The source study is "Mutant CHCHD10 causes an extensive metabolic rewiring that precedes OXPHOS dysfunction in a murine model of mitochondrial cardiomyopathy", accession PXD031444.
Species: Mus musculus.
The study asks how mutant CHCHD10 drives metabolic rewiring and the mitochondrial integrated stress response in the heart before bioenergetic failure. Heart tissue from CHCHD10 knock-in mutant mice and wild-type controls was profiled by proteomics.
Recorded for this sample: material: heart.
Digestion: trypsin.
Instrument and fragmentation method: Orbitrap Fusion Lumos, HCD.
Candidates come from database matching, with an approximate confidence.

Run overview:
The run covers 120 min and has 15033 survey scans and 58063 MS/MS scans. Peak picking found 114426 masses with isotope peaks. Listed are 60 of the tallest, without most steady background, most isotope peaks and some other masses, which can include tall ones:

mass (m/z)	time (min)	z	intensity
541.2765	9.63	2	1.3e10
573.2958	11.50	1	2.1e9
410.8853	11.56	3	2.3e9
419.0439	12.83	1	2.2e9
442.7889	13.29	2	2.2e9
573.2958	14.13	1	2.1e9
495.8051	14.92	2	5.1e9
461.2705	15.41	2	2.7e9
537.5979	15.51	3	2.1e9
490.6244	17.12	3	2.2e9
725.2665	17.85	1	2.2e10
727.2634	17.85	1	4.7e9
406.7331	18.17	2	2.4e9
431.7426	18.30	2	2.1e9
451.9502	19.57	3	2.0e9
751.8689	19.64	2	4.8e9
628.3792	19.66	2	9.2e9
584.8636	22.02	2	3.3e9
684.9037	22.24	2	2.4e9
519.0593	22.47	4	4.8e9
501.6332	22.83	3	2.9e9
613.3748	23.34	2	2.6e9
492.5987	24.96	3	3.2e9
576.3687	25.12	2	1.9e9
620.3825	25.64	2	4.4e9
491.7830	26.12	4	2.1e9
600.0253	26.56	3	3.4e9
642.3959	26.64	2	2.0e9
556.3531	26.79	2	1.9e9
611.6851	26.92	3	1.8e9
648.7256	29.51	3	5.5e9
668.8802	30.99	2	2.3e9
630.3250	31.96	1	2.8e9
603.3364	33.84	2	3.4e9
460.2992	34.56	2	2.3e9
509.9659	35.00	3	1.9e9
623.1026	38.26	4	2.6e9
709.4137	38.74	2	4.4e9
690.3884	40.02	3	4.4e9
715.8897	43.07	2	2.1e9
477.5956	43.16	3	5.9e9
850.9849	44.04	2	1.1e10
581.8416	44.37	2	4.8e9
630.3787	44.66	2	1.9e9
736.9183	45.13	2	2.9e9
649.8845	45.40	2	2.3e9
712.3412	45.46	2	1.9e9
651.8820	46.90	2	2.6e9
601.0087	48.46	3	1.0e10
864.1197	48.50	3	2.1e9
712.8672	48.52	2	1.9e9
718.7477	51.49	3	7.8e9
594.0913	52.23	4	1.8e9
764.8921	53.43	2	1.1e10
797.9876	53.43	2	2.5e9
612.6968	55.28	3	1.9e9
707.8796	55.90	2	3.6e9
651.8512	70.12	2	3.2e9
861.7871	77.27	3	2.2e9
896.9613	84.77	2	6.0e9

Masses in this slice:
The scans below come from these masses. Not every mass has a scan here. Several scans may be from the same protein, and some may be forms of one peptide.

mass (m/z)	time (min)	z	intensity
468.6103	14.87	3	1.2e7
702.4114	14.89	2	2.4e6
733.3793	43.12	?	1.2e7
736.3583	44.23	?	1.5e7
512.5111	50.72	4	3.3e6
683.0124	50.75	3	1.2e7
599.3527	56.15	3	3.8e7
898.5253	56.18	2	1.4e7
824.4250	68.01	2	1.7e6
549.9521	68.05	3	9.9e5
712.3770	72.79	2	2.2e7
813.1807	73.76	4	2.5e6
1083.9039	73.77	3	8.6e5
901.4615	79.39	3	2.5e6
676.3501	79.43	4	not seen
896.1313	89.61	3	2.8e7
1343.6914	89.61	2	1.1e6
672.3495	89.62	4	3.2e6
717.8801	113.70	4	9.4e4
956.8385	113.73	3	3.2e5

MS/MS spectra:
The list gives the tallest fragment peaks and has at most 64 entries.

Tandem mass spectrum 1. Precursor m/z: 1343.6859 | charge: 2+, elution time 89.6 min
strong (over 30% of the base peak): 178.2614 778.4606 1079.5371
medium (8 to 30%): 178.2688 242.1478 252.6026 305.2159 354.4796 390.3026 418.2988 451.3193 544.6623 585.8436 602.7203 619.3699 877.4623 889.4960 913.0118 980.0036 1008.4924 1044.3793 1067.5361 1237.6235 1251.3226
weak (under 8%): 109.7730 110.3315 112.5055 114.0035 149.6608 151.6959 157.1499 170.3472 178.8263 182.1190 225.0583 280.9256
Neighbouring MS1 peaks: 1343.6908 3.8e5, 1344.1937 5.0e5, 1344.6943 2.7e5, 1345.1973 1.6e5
Call: [+304.2071]-IGGSEEMAWLQIC[+57.0215]EPTEK[+304.2071] [0.90]
Annotation: y1 451.3193 | y4 778.4606 | y6 1067.5361 | b1 418.2988 | b4 619.3699 | b6 877.4623 | b7 1008.4924 | b8 1079.5371 | y5-H2O 889.4960 | a1 390.3026 | cleaved tag 305.2159

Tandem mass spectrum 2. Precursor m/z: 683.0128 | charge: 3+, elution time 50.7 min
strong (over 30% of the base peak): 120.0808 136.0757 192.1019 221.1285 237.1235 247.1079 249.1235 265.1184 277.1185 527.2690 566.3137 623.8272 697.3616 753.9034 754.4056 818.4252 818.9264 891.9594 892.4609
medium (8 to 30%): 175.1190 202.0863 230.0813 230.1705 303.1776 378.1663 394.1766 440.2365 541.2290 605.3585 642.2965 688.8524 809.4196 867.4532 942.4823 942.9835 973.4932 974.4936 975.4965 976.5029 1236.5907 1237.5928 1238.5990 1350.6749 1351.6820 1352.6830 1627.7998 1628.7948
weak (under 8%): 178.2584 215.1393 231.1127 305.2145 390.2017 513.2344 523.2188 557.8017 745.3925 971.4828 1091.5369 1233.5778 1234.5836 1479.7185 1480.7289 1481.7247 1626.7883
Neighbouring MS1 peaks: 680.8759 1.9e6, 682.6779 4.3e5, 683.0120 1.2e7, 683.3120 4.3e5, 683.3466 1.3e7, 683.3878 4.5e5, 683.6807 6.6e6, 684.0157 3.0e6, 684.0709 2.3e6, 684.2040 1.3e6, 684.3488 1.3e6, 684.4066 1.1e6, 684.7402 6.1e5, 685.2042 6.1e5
Call: YTFEIFDGK[+304.2071]DSHQR [0.99]
Annotation: y1 175.1190 | y2 303.1776 | y3 440.2365 | y4 527.2690 | y5 642.2965 | y7 2+ 566.3137 | y8 2+ 623.8272 | y9 2+ 697.3616 | y10 2+ 753.9034 | y11 2+ 818.4252 | y12 2+ 891.9594 | y13 2+ 942.4823 | b2 265.1184 | b4 541.2290 | y7-NH3 2+ 557.8017 | y9-NH3 2+ 688.8524 | y10-NH3 2+ 745.3925 | y11-H2O 2+ 809.4196 | b2-H2O 247.1079 | b3-H2O 394.1766 | b4-H2O 523.2188 | a2 237.1235 | a4 513.2344 | internal-TF-CO 221.1285 | internal-TF-H2O 231.1127 | internal-TF 249.1235 | internal-FE 277.1185 | internal-TFE 378.1663 | internal-FEI 390.2017 | internal-DGK[+304.2071] 605.3585 | imm(F) 120.0808 | imm(Y) 136.0757 | cleaved tag 305.2145 | y10 2+ iso1 754.4056 | y11 2+ iso1 818.9264 | y12 2+ iso1 892.4609 | y13 2+ iso1 942.9835

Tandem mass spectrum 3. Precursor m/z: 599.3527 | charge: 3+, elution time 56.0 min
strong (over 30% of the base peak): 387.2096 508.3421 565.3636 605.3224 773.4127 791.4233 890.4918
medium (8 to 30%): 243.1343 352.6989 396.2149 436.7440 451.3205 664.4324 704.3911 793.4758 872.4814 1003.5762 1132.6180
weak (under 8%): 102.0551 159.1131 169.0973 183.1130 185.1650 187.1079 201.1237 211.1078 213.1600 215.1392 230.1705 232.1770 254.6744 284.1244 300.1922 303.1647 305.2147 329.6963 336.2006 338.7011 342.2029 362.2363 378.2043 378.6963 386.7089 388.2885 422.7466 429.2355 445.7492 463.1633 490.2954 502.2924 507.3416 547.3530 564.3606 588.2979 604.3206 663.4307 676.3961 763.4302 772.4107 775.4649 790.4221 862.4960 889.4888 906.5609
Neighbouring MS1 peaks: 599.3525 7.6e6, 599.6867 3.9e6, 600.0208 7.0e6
Call: [+304.2071]-GQDVSVLEVGGK[+304.2071] [0.99]
Annotation: y1 451.3205 | y2 508.3421 | y2 2+ 254.6744 | y3 565.3636 | y4 664.4324 | y5 793.4758 | y6 906.5609 | b1 362.2363 | b2 490.2954 | b3 605.3224 | b4 704.3911 | b5 791.4233 | b6 890.4918 | b7 1003.5762 | b8 1132.6180 | y3-H2O 547.3530 | y5-H2O 775.4649 | b3-NH3 588.2979 | b5-H2O 773.4127 | b6-H2O 872.4814 | a4 676.3961 | a5 763.4302 | a6 862.4960 | internal-VS-CO 159.1131 | internal-VS-H2O 169.0973 | internal-VL-CO 185.1650 | internal-VS 187.1079 | internal-VL 213.1600 | internal-LE-CO 215.1392 | internal-LE 243.1343 | internal-SVL 300.1922 | internal-VLE 342.2029 | internal-SVLE 429.2355 | imm(E) 102.0551 | cleaved tag 305.2147

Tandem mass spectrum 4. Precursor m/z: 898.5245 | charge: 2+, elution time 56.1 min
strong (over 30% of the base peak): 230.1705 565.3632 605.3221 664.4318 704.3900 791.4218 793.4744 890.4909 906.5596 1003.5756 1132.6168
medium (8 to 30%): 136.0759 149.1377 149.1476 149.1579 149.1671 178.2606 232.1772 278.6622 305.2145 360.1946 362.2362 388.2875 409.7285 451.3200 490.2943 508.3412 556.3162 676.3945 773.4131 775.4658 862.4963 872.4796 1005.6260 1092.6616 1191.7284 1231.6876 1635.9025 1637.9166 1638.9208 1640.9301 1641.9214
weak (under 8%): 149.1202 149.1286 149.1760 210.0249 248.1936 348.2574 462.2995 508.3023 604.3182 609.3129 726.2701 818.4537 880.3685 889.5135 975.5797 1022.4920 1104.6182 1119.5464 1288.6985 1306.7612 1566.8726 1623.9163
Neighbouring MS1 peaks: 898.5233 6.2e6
The same neutral mass as scan 3, in a different charge state and at about the same time. Recurring here: scan 3's b7, b8, y1, y2, y3, y4, y5 and y6.
Call: [+304.2071]-GQDVSVLEVGGK[+304.2071] [0.99]
Annotation: y1 451.3200 | y2 508.3412 | y3 565.3632 | y4 664.4318 | y5 793.4744 | y6 906.5596 | y7 1005.6260 | y8 1092.6616 | y9 1191.7284 | y10 1306.7612 | b1 362.2362 | b2 490.2943 | b3 605.3221 | b4 704.3900 | b5 791.4218 | b6 890.4909 | b7 1003.5756 | b8 1132.6168 | b9 1231.6876 | b10 1288.6985 | y5-H2O 775.4658 | b5-H2O 773.4131 | b6-H2O 872.4796 | a2 462.2995 | a4 676.3945 | a6 862.4963 | a7 975.5797 | a8 1104.6182 | parent-H2O 2+ 889.5135 | cleaved tag 305.2145
Probable co-eluting peptide: [+304.2071]-GGHYVLNGDGVLSPPGTYEAAGTR/3 at m/z 898.13, with b3 556.3162 | b5 818.4537 | y10 1022.4920 | y11 1119.5464

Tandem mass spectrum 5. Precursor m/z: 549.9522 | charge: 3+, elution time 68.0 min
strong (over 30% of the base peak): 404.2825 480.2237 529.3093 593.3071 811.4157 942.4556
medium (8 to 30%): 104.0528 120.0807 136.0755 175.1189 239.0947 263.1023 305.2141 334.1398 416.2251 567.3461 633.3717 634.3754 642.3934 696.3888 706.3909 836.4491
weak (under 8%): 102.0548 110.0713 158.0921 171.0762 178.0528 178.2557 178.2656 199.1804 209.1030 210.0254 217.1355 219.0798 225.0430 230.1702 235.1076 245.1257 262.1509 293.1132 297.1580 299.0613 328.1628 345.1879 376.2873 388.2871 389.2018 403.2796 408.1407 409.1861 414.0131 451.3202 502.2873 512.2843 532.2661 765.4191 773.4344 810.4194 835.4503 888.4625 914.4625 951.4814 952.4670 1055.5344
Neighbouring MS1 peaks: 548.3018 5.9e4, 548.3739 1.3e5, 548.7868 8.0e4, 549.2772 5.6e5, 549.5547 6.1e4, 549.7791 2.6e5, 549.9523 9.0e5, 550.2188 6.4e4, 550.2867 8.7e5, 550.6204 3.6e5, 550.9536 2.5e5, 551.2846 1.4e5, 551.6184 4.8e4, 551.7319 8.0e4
Call: [+304.2071]-VYEDMILAM[+15.9949]SR [0.99]
Annotation: y1 175.1189 | y2 262.1509 | y3 409.1861 | y4 480.2237 | y5 593.3071 | y5 2+ 297.1580 | y6 706.3909 | y8 952.4670 | b1 404.2825 | b2 567.3461 | b3 696.3888 | b4 811.4157 | b5 942.4556 | b6 1055.5344 | y1-NH3 158.0921 | y2-NH3 245.1257 | y4-CH4SO 416.2251 | y5-CH4SO 529.3093 | y6-CH4SO 642.3934 | y6-NH3 2+ 345.1879 | y7-CH4SO 773.4344 | y8-CH4SO 888.4625 | a1 376.2873 | a5 914.4625 | internal-AM[+15.9949] 219.0798 | internal-YE 293.1132 | internal-YED 408.1407 | imm(E) 102.0548 | imm(M) 104.0528 | imm(Y) 136.0755 | cleaved tag 305.2141

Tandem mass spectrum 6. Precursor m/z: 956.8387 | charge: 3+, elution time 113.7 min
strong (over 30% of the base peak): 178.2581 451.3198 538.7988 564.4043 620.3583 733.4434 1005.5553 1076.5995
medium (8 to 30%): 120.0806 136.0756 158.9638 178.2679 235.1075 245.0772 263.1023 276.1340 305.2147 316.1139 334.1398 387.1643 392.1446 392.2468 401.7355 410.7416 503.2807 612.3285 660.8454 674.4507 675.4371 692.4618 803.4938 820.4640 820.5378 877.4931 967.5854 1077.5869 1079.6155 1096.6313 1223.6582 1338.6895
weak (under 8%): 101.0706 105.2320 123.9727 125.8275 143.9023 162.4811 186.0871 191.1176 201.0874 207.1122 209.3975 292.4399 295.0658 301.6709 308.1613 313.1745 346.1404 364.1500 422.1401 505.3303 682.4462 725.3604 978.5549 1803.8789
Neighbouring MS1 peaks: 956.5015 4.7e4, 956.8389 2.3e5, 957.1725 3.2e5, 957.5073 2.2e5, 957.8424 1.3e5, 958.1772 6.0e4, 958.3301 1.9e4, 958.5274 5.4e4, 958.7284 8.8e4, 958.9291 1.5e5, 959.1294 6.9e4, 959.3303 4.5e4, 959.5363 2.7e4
Call: [+304.2071]-SLDLSGQAFDEAYAEFQQLK[+304.2071] [0.99]
Annotation: y1 451.3198 | y2 564.4043 | y3 692.4618 | y5 967.5854 | y6 1096.6313 | b1 392.2468 | b2 505.3303 | b3 620.3583 | b4 733.4434 | b5 820.4640 | b6 877.4931 | b7 1005.5553 | b8 1076.5995 | b9 1223.6582 | b10 1338.6895 | y3-H2O 674.4507 | y3-NH3 675.4371 | y4-NH3 803.4938 | y6-NH3 1079.6155 | internal-GQ 186.0871 | internal-EA 201.0874 | internal-AY-CO 207.1122 | internal-AY 235.1075 | internal-DE 245.0772 | internal-FD 263.1023 | internal-FQ 276.1340 | internal-DEA 316.1139 | internal-AFD 334.1398 | internal-EAY-H2O 346.1404 | internal-EAY 364.1500 | internal-FDE 392.1446 | imm(Q) 101.0706 | imm(F) 120.0806 | imm(Y) 136.0756 | cleaved tag 305.2147

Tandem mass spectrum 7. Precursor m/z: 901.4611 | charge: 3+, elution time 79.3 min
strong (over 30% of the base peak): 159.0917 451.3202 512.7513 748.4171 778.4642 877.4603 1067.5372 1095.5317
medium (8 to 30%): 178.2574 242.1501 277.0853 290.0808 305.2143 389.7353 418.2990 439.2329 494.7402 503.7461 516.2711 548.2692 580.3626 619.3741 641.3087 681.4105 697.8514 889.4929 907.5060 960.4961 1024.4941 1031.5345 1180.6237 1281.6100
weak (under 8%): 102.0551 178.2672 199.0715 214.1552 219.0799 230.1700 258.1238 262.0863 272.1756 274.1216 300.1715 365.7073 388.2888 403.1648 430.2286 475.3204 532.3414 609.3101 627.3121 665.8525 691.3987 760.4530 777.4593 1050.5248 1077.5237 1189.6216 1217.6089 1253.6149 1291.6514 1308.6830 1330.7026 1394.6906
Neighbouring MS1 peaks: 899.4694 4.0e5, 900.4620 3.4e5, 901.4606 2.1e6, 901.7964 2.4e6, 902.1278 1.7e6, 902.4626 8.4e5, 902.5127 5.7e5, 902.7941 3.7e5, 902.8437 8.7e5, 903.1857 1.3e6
Relative to scan 1, the neutral mass is about 16.00 Da heavier. The peaks in common include that scan's b1, b4, b6, y1, y4 and y6. Moved by the same mass: that scan's b7 to 1024.4941, b8 to 1095.5317.
Call: [+304.2071]-IGGSEEM[+15.9949]AWLQIC[+57.0215]EPTEK[+304.2071] [0.99]
Annotation: y1 451.3202 | y2 580.3626 | y3 681.4105 | y4 778.4642 | y4 2+ 389.7353 | y5 907.5060 | y6 1067.5372 | y7 1180.6237 | y8 1308.6830 | b1 418.2990 | b2 475.3204 | b3 532.3414 | b4 619.3741 | b5 748.4171 | b6 877.4603 | b7 1024.4941 | b8 1095.5317 | b9 1281.6100 | b10 1394.6906 | y4-H2O 760.4530 | y5-H2O 889.4929 | y8-NH3 1291.6514 | b7-CH4SO 960.4961 | b8-CH4SO 1031.5345 | b8-H2O 1077.5237 | b9-CH4SO 1217.6089 | b10-CH4SO 1330.7026 | a9 1253.6149 | internal-LQ-CO 214.1552 | internal-M[+15.9949]A 219.0799 | internal-LQ 242.1501 | internal-AW 258.1238 | internal-C[+57.0215]E-CO 262.0863 | internal-WL-CO 272.1756 | internal-IC[+57.0215] 274.1216 | internal-EM[+15.9949] 277.0853 | internal-C[+57.0215]E 290.0808 | internal-WL 300.1715 | internal-IC[+57.0215]E 403.1648 | imm(E) 102.0551 | imm(W) 159.0917 | cleaved tag 305.2143

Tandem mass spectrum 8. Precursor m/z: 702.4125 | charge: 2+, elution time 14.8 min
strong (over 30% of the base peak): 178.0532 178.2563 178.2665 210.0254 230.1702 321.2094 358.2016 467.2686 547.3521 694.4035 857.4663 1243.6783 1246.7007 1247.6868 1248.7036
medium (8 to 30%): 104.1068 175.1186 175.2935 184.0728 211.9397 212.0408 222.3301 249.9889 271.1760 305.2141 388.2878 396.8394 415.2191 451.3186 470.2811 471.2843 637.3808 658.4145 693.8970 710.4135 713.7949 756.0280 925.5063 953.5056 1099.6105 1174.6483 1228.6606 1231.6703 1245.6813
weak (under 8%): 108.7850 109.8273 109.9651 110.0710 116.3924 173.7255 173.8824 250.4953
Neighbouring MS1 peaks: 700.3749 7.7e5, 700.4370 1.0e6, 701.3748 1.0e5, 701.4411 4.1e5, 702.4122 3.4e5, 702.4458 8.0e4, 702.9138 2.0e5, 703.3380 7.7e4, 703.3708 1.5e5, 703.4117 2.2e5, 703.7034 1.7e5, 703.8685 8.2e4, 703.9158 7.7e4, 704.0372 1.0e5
Call: NK[+304.2071]YGGEK[+304.2071] [0.90]
Annotation: y1 451.3186 | y3 637.3808 | y4 694.4035 | y5 857.4663 | b2 547.3521 | b3 710.4135 | b6 953.5056 | a6 925.5063 | parent-NH3 2+ 693.8970 | cleaved tag 305.2141

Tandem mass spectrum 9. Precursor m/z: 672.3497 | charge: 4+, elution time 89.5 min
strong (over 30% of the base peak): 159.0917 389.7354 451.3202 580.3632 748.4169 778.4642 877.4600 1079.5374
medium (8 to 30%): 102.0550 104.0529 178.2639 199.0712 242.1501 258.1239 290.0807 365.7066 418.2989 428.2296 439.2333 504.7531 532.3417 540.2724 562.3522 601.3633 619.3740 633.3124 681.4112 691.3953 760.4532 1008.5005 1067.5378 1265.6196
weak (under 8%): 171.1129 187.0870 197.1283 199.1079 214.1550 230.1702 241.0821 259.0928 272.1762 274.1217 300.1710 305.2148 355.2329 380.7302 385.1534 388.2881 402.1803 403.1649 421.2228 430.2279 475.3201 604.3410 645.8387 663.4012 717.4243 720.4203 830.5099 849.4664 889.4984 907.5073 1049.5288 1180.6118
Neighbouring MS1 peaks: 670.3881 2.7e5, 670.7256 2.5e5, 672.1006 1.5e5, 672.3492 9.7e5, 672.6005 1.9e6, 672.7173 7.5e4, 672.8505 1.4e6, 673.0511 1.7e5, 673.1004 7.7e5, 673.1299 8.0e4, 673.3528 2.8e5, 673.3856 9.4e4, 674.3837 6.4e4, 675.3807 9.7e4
The same neutral mass as scan 1, in a different charge state and at about the same time. Recurring here: that scan's b1, b4, b6, b7, b8, y1, y4 and y6.
Call: [+304.2071]-IGGSEEMAWLQIC[+57.0215]EPTEK[+304.2071] [0.99]
Annotation: y1 451.3202 | y2 580.3632 | y3 681.4112 | y4 778.4642 | y4 2+ 389.7354 | y5 907.5073 | y6 1067.5378 | y7 1180.6118 | b1 418.2989 | b2 475.3201 | b3 532.3417 | b4 619.3740 | b5 748.4169 | b6 877.4600 | b7 1008.5005 | b8 1079.5374 | b9 1265.6196 | y2-H2O 562.3522 | y3-H2O 663.4012 | y4-H2O 760.4532 | y4-H2O 2+ 380.7302 | y5-H2O 889.4984 | y6-H2O 1049.5288 | y8-H2O 2+ 645.8387 | b4-H2O 601.3633 | a5 720.4203 | a6 849.4664 | internal-PT-CO 171.1129 | internal-PT 199.1079 | internal-LQ-CO 214.1550 | internal-EE-H2O 241.0821 | internal-LQ 242.1501 | internal-AW 258.1239 | internal-EE 259.0928 | internal-WL-CO 272.1762 | internal-IC[+57.0215] 274.1217 | internal-C[+57.0215]E 290.0807 | internal-WL 300.1710 | internal-LQI 355.2329 | internal-IC[+57.0215]E-H2O 385.1534 | internal-QIC[+57.0215] 402.1803 | internal-IC[+57.0215]E 403.1649 | internal-WLQ 428.2296 | imm(E) 102.0550 | imm(M) 104.0529 | imm(W) 159.0917 | cleaved tag 305.2148

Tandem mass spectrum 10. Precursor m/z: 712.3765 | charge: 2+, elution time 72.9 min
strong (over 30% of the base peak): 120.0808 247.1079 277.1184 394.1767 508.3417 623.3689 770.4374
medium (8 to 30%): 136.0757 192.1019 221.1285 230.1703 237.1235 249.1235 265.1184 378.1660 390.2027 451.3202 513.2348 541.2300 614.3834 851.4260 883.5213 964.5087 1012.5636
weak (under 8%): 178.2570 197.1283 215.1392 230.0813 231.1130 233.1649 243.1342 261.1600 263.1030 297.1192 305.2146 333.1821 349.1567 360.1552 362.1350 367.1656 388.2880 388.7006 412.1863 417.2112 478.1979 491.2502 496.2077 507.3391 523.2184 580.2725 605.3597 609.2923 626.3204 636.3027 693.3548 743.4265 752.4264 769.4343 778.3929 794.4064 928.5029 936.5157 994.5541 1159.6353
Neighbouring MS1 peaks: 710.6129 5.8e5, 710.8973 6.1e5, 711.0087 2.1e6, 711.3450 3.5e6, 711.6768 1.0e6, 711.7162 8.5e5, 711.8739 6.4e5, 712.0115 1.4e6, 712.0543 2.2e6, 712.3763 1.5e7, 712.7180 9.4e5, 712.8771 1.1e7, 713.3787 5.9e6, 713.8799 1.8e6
Call: YTFEIFDGK[+304.2071] [0.99]
Annotation: y1 451.3202 | y2 508.3417 | y3 623.3689 | y4 770.4374 | y5 883.5213 | y6 1012.5636 | y7 1159.6353 | b2 265.1184 | b3 412.1863 | b4 541.2300 | y3-H2O 605.3597 | y4-H2O 752.4264 | y6-H2O 994.5541 | b2-H2O 247.1079 | b3-H2O 394.1767 | b4-H2O 523.2184 | b5-H2O 636.3027 | a2 237.1235 | a4 513.2348 | internal-EI-CO 215.1392 | internal-TF-CO 221.1285 | internal-TF-H2O 231.1130 | internal-IF-CO 233.1649 | internal-EI 243.1342 | internal-TF 249.1235 | internal-IF 261.1600 | internal-FD 263.1030 | internal-FE 277.1184 | internal-TFE-H2O 360.1552 | internal-TFE 378.1660 | internal-FEI 390.2027 | internal-TFEI 491.2502 | imm(F) 120.0808 | imm(Y) 136.0757 | cleaved tag 305.2146

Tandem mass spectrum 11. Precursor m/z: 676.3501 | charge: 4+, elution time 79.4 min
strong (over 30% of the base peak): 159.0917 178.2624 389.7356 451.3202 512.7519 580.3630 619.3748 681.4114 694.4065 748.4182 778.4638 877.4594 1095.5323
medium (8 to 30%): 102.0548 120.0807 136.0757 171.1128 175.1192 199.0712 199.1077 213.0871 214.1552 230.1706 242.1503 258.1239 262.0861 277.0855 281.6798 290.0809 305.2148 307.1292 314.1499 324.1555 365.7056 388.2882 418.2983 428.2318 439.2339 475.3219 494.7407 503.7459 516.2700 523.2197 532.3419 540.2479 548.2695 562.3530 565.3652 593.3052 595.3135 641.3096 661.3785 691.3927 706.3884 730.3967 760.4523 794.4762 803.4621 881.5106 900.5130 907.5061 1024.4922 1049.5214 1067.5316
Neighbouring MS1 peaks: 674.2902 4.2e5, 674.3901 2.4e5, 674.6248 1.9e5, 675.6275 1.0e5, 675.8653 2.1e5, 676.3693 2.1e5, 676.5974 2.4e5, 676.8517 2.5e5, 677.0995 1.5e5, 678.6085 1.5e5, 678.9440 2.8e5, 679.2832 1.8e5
Same neutral mass as scan 7, in a different charge state and at about the same time. The peaks in common include that scan's b8, y1, y2, y3, y4, y4 2+, y5 and y6.
Call: [+304.2071]-IGGSEEM[+15.9949]AWLQIC[+57.0215]EPTEK[+304.2071] [0.99]
Annotation: y1 451.3202 | y2 580.3630 | y3 681.4114 | y4 778.4638 | y4 2+ 389.7356 | y5 907.5061 | y6 1067.5316 | b1 418.2983 | b2 475.3219 | b3 532.3419 | b4 619.3748 | b5 748.4182 | b6 877.4594 | b7 1024.4922 | b8 1095.5323 | y2-H2O 562.3530 | y2-H2O 2+ 281.6798 | y4-H2O 760.4523 | y6-H2O 1049.5214 | internal-PT-CO 171.1128 | internal-PT 199.1077 | internal-LQ-CO 214.1552 | internal-LQ 242.1503 | internal-AW 258.1239 | internal-C[+57.0215]E-CO 262.0861 | internal-EM[+15.9949] 277.0855 | internal-C[+57.0215]E 290.0809 | internal-WLQ 428.2318 | imm(E) 102.0548 | imm(W) 159.0917 | cleaved tag 305.2148

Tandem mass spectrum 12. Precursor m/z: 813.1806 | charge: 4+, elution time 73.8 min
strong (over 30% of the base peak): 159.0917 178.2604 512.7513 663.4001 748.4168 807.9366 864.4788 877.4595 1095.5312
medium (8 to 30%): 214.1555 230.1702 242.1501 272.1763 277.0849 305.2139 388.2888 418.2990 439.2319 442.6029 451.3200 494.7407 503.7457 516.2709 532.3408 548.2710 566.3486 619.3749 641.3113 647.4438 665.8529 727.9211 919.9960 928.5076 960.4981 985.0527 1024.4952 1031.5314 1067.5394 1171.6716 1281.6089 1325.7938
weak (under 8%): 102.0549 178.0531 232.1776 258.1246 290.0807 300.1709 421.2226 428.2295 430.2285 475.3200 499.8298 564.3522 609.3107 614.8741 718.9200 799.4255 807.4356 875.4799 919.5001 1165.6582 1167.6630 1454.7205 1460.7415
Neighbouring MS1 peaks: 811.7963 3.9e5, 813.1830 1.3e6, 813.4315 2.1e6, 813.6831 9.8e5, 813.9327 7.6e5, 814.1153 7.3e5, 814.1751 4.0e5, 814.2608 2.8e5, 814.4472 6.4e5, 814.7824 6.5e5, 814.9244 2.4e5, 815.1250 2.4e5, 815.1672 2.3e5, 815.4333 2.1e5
Against scan 11, this peptide measures about 547.32 Da heavier. Shared peaks include that scan's b2, b3, b4, b5, b6, b7, b8 and y1. Shifted by that mass, divided by the ion's charge: scan 11's y4 to 1325.7938 (y6 here), y4 2+ to 663.4001 (y6 2+ here).
Call: [+304.2071]-IGGSEEM[+15.9949]AWLQIC[+57.0215]EPTEK[+304.2071]DK[+304.2071] [0.99]
Annotation: y1 451.3200 | y2 566.3486 | y3 2+ 499.8298 | y4 2+ 564.3522 | y5 2+ 614.8741 | y6 1325.7938 | y6 2+ 663.4001 | y6 3+ 442.6029 | y7 2+ 727.9211 | y8 2+ 807.9366 | y9 2+ 864.4788 | y10 2+ 928.5076 | y11 2+ 985.0527 | b1 418.2990 | b2 475.3200 | b3 532.3408 | b4 619.3749 | b5 748.4168 | b6 877.4595 | b7 1024.4952 | b8 1095.5312 | b9 1281.6089 | y7-H2O 2+ 718.9200 | y8-NH3 2+ 799.4255 | y10-H2O 2+ 919.5001 | y10-NH3 2+ 919.9960 | b7-CH4SO 960.4981 | b8-CH4SO 1031.5314 | a8 1067.5394 | internal-LQ-CO 214.1555 | internal-LQ 242.1501 | internal-AW 258.1246 | internal-WL-CO 272.1763 | internal-EM[+15.9949] 277.0849 | internal-C[+57.0215]E 290.0807 | internal-WL 300.1709 | internal-WLQ 428.2295 | internal-PTEK[+304.2071]D 875.4799 | imm(E) 102.0549 | imm(W) 159.0917 | cleaved tag 305.2139

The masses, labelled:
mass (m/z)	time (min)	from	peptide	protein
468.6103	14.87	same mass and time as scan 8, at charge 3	NK[+304.2071]YGGEK[+304.2071]	Myom2
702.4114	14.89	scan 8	NK[+304.2071]YGGEK[+304.2071]	Myom2
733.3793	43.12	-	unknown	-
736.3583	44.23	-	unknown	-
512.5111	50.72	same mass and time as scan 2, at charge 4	YTFEIFDGK[+304.2071]DSHQR	Myom2
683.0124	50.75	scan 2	YTFEIFDGK[+304.2071]DSHQR	Myom2
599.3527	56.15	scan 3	[+304.2071]-GQDVSVLEVGGK[+304.2071]	Myom2
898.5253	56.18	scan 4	[+304.2071]-GQDVSVLEVGGK[+304.2071]	Myom2
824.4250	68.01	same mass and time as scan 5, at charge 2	[+304.2071]-VYEDMILAM[+15.9949]SR	Myom2
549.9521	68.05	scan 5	[+304.2071]-VYEDMILAM[+15.9949]SR	Myom2
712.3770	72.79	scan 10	YTFEIFDGK[+304.2071]	Myom2
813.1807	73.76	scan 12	[+304.2071]-IGGSEEM[+15.9949]AWLQIC[+57.0215]EPTEK[+304.2071]DK[+304.2071]	Myom2
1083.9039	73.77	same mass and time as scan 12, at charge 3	[+304.2071]-IGGSEEM[+15.9949]AWLQIC[+57.0215]EPTEK[+304.2071]DK[+304.2071]	Myom2
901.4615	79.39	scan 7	[+304.2071]-IGGSEEM[+15.9949]AWLQIC[+57.0215]EPTEK[+304.2071]	Myom2
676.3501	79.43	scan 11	[+304.2071]-IGGSEEM[+15.9949]AWLQIC[+57.0215]EPTEK[+304.2071]	Myom2
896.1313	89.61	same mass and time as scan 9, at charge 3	[+304.2071]-IGGSEEMAWLQIC[+57.0215]EPTEK[+304.2071]	Myom2
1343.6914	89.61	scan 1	[+304.2071]-IGGSEEMAWLQIC[+57.0215]EPTEK[+304.2071]	Myom2
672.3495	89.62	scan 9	[+304.2071]-IGGSEEMAWLQIC[+57.0215]EPTEK[+304.2071]	Myom2
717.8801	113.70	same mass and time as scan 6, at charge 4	[+304.2071]-SLDLSGQAFDEAYAEFQQLK[+304.2071]	Myom2
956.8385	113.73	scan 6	[+304.2071]-SLDLSGQAFDEAYAEFQQLK[+304.2071]	Myom2

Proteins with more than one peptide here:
- Scans 1, 2, 3, 4, 5, 6, 7, 8, 9, 10, 11 and 12: 8 peptides of Myomesin 2 (Myom2, Q14BI5). These scans cover residues 1207-1229, 1279-1298, 1301-1334 and 1422-1428 of its 1463 residues.